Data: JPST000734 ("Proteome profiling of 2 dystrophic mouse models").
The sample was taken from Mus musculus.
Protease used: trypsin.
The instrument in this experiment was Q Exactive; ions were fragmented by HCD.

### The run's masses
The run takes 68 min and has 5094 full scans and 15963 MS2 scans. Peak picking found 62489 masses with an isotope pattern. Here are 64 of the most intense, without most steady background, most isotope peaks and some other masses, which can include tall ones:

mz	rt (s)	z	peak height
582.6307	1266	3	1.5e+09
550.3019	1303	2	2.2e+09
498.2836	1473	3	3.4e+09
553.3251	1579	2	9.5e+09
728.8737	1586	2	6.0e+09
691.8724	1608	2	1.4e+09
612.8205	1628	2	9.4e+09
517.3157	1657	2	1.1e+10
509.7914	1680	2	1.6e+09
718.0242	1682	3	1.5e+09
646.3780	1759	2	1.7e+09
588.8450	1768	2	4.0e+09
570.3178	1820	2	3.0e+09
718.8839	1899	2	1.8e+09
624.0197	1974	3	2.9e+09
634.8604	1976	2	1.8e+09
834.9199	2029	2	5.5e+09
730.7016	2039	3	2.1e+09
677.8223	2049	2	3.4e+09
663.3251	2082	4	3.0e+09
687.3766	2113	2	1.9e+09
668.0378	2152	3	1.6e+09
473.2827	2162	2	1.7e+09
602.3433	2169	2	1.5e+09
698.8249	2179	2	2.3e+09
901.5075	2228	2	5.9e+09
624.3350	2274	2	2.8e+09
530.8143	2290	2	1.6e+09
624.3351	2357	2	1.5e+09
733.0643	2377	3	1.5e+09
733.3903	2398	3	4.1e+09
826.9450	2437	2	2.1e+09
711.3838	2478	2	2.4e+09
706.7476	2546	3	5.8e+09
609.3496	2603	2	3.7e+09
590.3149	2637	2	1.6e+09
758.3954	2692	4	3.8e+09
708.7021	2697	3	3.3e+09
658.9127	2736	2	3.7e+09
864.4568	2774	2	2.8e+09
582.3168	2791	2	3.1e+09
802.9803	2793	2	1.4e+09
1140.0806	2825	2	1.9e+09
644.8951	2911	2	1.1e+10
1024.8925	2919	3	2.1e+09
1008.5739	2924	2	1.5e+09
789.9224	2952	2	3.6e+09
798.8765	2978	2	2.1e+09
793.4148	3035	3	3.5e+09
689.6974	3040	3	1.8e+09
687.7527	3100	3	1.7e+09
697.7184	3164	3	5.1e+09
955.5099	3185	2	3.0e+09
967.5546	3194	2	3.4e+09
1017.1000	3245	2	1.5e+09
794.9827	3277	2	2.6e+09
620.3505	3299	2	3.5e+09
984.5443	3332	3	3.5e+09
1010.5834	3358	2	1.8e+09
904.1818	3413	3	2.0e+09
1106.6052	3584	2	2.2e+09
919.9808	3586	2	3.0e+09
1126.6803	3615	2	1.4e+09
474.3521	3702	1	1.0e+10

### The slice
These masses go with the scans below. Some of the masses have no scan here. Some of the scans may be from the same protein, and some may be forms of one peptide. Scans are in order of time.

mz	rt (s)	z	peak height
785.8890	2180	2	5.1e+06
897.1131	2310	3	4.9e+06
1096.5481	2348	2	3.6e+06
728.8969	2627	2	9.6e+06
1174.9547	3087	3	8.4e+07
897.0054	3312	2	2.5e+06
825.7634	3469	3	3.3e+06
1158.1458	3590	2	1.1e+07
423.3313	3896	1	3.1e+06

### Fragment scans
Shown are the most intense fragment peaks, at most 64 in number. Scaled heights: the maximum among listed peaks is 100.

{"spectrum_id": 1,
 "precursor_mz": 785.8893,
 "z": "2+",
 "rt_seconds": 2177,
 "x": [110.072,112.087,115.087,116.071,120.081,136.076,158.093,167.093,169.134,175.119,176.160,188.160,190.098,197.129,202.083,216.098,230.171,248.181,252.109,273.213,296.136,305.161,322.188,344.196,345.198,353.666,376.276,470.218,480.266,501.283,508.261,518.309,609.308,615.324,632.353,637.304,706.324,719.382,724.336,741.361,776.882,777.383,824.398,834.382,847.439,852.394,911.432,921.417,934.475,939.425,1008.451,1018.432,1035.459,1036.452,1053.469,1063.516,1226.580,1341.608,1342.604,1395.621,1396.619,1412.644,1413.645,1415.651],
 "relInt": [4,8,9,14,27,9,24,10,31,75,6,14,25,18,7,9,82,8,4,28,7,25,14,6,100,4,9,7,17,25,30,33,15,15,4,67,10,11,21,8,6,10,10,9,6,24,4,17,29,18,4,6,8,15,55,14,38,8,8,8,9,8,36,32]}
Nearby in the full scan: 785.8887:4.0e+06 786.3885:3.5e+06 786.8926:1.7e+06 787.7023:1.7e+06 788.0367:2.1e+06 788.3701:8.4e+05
Fragment annotation: 175.119 -> y1, 322.188 -> y2, 518.309 -> y4, 632.353 -> y5, 719.382 -> y6, 847.439 -> y7, 934.475 -> y8, 1063.516 -> y9, 1226.580 -> y10, 345.198 -> b1, 508.261 -> b2, 637.304 -> b3, 724.336 -> b4, 852.394 -> b5, 939.425 -> b6, 1053.469 -> b7, 158.093 -> y1-NH3, 305.161 -> y2-NH3, 501.283 -> y4-NH3, 615.324 -> y5-NH3, 706.324 -> b4-H2O, 834.382 -> b5-H2O, 921.417 -> b6-H2O, 1035.459 -> b7-H2O, 1036.452 -> b7-NH3, 480.266 -> a2, 609.308 -> a3, 824.398 -> a5, 911.432 -> a6, 776.882 -> p-H2O(2+), 777.383 -> p-NH3(2+), 169.134 -> internal-PV-CO, 197.129 -> internal-PV, 202.083 -> internal-SN, 216.098 -> internal-SQ, 344.196 -> internal-PVF, 112.087 -> imm. R-NH3, 120.081 -> imm. F, 136.076 -> imm. Y, 230.171 -> cleaved tag
Proposed sequence: (+229.16)-DYESQSNPVFR (prob. 0.99)

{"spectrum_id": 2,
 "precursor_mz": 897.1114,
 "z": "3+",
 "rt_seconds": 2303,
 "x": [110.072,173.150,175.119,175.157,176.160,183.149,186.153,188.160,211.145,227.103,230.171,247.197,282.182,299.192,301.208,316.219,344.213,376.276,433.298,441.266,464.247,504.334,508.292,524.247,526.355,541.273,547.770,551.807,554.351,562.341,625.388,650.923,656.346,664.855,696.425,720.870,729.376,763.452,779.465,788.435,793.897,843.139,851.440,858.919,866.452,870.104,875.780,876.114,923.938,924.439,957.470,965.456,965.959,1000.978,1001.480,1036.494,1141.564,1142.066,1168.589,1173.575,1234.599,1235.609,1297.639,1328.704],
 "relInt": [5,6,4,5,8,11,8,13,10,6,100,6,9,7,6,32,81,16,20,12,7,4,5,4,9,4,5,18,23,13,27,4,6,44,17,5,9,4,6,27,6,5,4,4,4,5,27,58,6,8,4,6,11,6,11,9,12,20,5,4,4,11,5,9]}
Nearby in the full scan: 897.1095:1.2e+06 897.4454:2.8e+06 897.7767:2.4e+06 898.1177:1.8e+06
Fragment annotation: 376.276 -> y1, 433.298 -> y2, 562.341 -> y3, 788.435 -> y5, 508.292 -> y7(2+), 551.807 -> y8(2+), 1328.704 -> y10, 664.855 -> y10(2+), 729.376 -> y11(2+), 793.897 -> y12(2+), 923.938 -> y14(2+), 344.213 -> b1, 441.266 -> b2, 554.351 -> b3, 625.388 -> b4, 696.425 -> b5, 656.346 -> y10-NH3(2+), 779.465 -> b6-CH4SO, 957.470 -> b7-NH3, 1168.589 -> b9-CH4SO, 1297.639 -> b10-CH4SO, 316.219 -> a1, 526.355 -> a3, 875.780 -> p-CH4SO(3+), 183.149 -> internal-PL-CO, 211.145 -> internal-PL, 227.103 -> internal-EP, 282.182 -> internal-PLA, 541.273 -> internal-PESAR, 230.171 -> cleaved tag, 876.114 -> p-CH4SO(3+) isotope, 924.439 -> y14(2+) isotope
Proposed sequence: (+229.16)-NPLAAM(+15.99)MEEEPESARPEEGK(+229.16) (prob. 0.85); (+229.16)-NPLAAMM(+15.99)EEEPESARPEEGK(+229.16) (prob. 0.10)

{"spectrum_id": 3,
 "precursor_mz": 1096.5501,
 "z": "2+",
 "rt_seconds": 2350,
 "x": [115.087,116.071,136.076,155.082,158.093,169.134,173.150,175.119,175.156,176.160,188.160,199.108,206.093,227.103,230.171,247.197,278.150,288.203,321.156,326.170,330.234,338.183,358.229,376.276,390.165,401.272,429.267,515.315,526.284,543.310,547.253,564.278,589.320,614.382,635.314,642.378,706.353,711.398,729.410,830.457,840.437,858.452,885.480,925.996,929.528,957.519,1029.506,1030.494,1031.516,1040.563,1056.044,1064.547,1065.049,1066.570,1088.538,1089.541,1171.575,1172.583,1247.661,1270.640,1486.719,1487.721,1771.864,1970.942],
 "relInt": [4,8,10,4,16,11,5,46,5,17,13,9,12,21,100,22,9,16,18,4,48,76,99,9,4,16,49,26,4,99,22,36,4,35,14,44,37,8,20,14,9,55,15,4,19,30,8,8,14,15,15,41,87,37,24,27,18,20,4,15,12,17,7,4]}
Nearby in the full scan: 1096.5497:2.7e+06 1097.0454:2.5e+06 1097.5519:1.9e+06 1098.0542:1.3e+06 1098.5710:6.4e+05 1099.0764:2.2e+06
Fragment annotation: 175.119 -> y1, 338.183 -> y2, 564.278 -> y4, 635.314 -> y5, 706.353 -> y6, 1031.516 -> y9, 1088.538 -> y10, 358.229 -> b1, 429.267 -> b2, 543.310 -> b3, 642.378 -> b4, 729.410 -> b5, 858.452 -> b6, 957.519 -> b7, 158.093 -> y1-NH3, 321.156 -> y2-NH3, 547.253 -> y4-NH3, 1171.575 -> y11-CH4SO, 1270.640 -> y12-CH4SO, 1486.719 -> y14-CH4SO, 526.284 -> b3-NH3, 711.398 -> b5-H2O, 840.437 -> b6-H2O, 1040.563 -> b8-CH4SO, 330.234 -> a1, 401.272 -> a2, 515.315 -> a3, 614.382 -> a4, 830.457 -> a6, 929.528 -> a7, 1064.547 -> p-CH4SO(2+), 155.082 -> internal-GP, 199.108 -> internal-PE-CO, 227.103 -> internal-PE, 326.170 -> internal-PVE, 390.165 -> internal-PEY, 136.076 -> imm. Y, 230.171 -> cleaved tag, 1065.049 -> p-CH4SO(2+) isotope, 1089.541 -> y10 isotope, 1172.583 -> y11-CH4SO isotope, 1487.721 -> y14-CH4SO isotope
Proposed sequence: (+229.16)-QANVSEVM(+15.99)GPVEAAPEYR (prob. 0.99)

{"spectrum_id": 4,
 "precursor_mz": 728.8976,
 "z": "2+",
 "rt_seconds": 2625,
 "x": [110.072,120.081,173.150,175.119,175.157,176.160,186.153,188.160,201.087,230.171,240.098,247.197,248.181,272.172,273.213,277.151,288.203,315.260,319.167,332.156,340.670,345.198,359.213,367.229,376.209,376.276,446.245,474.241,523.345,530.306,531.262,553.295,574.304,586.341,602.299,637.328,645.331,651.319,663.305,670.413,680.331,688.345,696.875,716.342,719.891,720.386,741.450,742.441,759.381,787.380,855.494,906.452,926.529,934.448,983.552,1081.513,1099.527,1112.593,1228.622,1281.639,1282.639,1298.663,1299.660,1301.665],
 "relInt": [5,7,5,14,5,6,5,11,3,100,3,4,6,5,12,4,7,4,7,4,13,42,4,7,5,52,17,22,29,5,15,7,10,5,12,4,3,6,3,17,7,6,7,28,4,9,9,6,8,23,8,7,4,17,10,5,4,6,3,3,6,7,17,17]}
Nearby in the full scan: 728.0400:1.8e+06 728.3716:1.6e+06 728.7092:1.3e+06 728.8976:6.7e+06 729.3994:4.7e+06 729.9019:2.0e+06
Fragment annotation: 376.276 -> y1, 523.345 -> y2, 670.413 -> y3, 741.450 -> y4, 855.494 -> y5, 926.529 -> y6, 983.552 -> y7, 1112.593 -> y8, 345.198 -> b1, 474.241 -> b2, 531.262 -> b3, 602.299 -> b4, 716.342 -> b5, 787.380 -> b6, 934.448 -> b7, 1081.513 -> b8, 446.245 -> a2, 574.304 -> a4, 688.345 -> a5, 759.381 -> a6, 906.452 -> a7, 719.891 -> p-H2O(2+), 720.386 -> p-NH3(2+), 120.081 -> imm. F, 230.171 -> cleaved tag
Proposed sequence: (+229.16)-DEGANAFFK(+229.16) (prob. 0.99)

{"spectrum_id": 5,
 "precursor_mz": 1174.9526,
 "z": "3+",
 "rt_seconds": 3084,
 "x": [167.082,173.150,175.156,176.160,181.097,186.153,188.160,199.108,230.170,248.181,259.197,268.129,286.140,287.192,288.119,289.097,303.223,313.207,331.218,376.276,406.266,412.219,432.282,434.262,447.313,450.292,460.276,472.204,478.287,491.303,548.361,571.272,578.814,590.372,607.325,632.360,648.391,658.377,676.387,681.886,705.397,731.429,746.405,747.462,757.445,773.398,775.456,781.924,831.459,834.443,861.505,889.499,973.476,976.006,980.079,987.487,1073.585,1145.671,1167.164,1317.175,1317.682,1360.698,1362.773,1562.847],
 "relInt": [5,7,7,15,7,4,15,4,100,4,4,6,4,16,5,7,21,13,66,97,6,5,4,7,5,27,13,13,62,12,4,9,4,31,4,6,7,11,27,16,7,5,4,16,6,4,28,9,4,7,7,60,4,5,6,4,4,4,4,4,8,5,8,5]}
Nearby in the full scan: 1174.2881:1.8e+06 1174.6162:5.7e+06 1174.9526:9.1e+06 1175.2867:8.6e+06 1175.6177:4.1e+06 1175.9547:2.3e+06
Fragment annotation: 376.276 -> y1, 491.303 -> y2, 590.372 -> y3, 705.397 -> y4, 834.443 -> y5, 1362.773 -> y8, 681.886 -> y8(2+), 746.405 -> y9(2+), 1562.847 -> y10, 781.924 -> y10(2+), 831.459 -> y11(2+), 1317.175 -> y20(2+), 331.218 -> b1, 478.287 -> b2, 676.387 -> b4, 775.456 -> b5, 889.499 -> b6, 1073.585 -> b8, 1360.698 -> b11, 460.276 -> b2-H2O, 658.377 -> b4-H2O, 757.445 -> b5-H2O, 303.223 -> a1, 450.292 -> a2, 648.391 -> a4, 747.462 -> a5, 861.505 -> a6, 181.097 -> internal-PT-H2O, 199.108 -> internal-PT, 268.129 -> internal-PST-H2O, 286.140 -> internal-PST, 288.119 -> internal-TGE, 289.097 -> internal-C(+57.02)Q, 412.219 -> internal-PTVN, 472.204 -> internal-PSTGE, 571.272 -> internal-PSTGEV, 230.170 -> cleaved tag, 1317.682 -> y20(2+) isotope
Proposed sequence: (+229.16)-TFPTVNPSTGEVIC(+57.02)QVAEGNK(+229.16)EDVDK(+229.16) picked at isotope +1 (prob. 0.85); (+229.16)-TFPTVNPSTGEVIC(+57.02)Q(+0.98)VAEGNK(+229.16)EDVDK(+229.16) (prob. 0.05)

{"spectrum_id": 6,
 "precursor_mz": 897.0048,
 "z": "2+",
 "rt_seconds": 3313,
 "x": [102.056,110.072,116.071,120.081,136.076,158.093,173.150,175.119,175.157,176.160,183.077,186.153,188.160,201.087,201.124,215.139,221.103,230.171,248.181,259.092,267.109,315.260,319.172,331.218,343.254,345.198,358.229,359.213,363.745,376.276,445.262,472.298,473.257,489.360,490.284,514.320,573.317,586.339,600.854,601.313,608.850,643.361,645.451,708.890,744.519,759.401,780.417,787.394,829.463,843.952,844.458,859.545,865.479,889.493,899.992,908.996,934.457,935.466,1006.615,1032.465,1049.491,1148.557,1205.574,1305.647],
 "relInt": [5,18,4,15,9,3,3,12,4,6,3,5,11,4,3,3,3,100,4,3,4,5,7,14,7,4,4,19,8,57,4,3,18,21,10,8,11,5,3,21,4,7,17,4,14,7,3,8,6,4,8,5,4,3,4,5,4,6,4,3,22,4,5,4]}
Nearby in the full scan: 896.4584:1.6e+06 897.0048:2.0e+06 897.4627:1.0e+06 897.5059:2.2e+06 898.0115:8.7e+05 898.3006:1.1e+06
Fragment annotation: 376.276 -> y1, 489.360 -> y2, 645.451 -> y4, 744.519 -> y5, 859.545 -> y6, 1006.615 -> y7, 359.213 -> b1, 473.257 -> b2, 601.313 -> b3, 787.394 -> b4, 934.457 -> b5, 1049.491 -> b6, 1148.557 -> b7, 1205.574 -> b8, 708.890 -> y10-H2O(2+), 1032.465 -> b6-NH3, 331.218 -> a1, 445.262 -> a2, 573.317 -> a3, 759.401 -> a4, 102.056 -> imm. E, 120.081 -> imm. F, 230.171 -> cleaved tag
Proposed sequence: (+229.16)-ENQWFDVGVIK(+229.16) (prob. 0.99)

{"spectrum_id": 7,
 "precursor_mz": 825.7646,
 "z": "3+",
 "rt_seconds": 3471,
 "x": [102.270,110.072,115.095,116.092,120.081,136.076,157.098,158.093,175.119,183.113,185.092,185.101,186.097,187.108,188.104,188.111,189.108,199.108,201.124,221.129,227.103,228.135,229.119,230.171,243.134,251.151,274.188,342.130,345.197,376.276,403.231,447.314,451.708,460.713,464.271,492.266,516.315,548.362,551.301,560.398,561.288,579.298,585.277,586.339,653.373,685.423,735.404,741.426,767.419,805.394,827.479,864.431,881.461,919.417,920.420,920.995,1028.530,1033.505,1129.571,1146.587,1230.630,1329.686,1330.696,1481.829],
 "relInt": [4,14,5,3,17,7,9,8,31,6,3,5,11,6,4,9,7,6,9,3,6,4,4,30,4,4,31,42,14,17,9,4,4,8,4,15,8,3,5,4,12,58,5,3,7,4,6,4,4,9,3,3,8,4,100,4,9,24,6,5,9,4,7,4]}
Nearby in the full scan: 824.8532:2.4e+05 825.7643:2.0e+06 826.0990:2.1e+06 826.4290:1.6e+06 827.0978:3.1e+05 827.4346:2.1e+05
Fragment annotation: 175.119 -> y1, 274.188 -> y2, 403.231 -> y3, 516.315 -> y4, 653.373 -> y5, 767.419 -> y6, 881.461 -> y7, 1028.530 -> y8, 1129.571 -> y9, 1230.630 -> y10, 1329.686 -> y11, 345.197 -> b1, 492.266 -> b2, 579.298 -> b3, 805.394 -> b5, 920.420 -> b6, 1033.505 -> b7, 1146.587 -> b8, 158.093 -> y1-NH3, 864.431 -> y7-NH3, 561.288 -> b3-H2O, 464.271 -> a2, 551.301 -> a3, 157.098 -> internal-SP-CO, 183.113 -> internal-VT-H2O, 185.092 -> internal-SP, 199.108 -> internal-PE-CO, 201.124 -> internal-VT, 227.103 -> internal-PE, 229.119 -> internal-DI, 243.134 -> internal-IE, 251.151 -> internal-HI, 342.130 -> internal-PED, 110.072 -> imm. H, 120.081 -> imm. F, 230.171 -> cleaved tag
Proposed sequence: (+229.16)-DFSPEDIIVTTFNNHIEVR (prob. 0.99)

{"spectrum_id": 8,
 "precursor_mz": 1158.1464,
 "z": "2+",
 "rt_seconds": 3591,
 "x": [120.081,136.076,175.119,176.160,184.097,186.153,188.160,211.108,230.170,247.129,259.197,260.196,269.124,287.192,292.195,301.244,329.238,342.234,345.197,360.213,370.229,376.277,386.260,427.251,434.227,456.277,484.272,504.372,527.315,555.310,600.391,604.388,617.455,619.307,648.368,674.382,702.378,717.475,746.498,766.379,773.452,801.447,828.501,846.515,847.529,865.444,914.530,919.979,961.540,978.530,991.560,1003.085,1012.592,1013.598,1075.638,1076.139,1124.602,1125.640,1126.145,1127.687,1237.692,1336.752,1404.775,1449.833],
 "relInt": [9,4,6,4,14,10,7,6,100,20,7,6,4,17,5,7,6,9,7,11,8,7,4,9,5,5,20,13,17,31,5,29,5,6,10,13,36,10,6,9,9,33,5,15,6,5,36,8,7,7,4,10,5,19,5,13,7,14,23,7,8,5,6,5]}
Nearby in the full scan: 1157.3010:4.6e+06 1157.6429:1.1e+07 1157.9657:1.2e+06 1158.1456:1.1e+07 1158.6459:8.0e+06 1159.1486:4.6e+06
Fragment annotation: 376.277 -> y1, 604.388 -> y2, 717.475 -> y3, 846.515 -> y4, 961.540 -> y5, 1124.602 -> y6, 1237.692 -> y7, 1336.752 -> y8, 1449.833 -> y9, 287.192 -> b1, 434.227 -> b2, 619.307 -> b5, 766.379 -> b6, 865.444 -> b7, 978.530 -> b8, 828.501 -> y4-H2O, 370.229 -> b2-CH4SO, 427.251 -> b3-CH4SO, 484.272 -> b4-CH4SO, 555.310 -> b5-CH4SO, 702.378 -> b6-CH4SO, 801.447 -> b7-CH4SO, 914.530 -> b8-CH4SO, 1013.598 -> b9-CH4SO, 1404.775 -> b12-CH4SO, 259.197 -> a1, 1125.640 -> p-CH4SO(2+), 120.081 -> imm. F, 136.076 -> imm. Y, 230.170 -> cleaved tag, 1126.145 -> p-CH4SO(2+) isotope
Proposed sequence: (+229.16)-GM(+15.99)GGAFVLVLYDEIK(+100.02)K(+229.16) picked at isotope +1 (prob. 0.90)

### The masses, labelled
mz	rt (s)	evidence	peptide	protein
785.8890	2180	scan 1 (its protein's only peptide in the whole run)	(+229.16)-DYESQSNPVFR	Clcc1 (rests on one peptide)
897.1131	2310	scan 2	(+229.16)-NPLAAM(+15.99)MEEEPESARPEEGK(+229.16) (site uncertain)	Stac3
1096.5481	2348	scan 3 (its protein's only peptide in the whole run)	(+229.16)-QANVSEVM(+15.99)GPVEAAPEYR	Prpf31 (rests on one peptide)
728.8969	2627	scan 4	(+229.16)-DEGANAFFK(+229.16)	Slc25a4
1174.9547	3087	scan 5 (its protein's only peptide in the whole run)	(+229.16)-TFPTVNPSTGEVIC(+57.02)QVAEGNK(+229.16)EDVDK(+229.16) picked at isotope +1	Aldh2 (rests on one peptide)
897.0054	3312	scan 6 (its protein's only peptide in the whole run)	(+229.16)-ENQWFDVGVIK(+229.16)	Hcfc1 (rests on one peptide)
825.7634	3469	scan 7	(+229.16)-DFSPEDIIVTTFNNHIEVR	Hspb7
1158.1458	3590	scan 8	(+229.16)-GM(+15.99)GGAFVLVLYDEIK(+100.02)K(+229.16) picked at isotope +1	Slc25a4 (or a close relative)
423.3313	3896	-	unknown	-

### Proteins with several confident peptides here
- Scans 4 and 8: 2 peptides of ADP/ATP translocase 1 (Slc25a4, P48962). These scans cover residues 264-272 and 281-296 of its 298 residues. 1 of the peptides could also come from a close relative.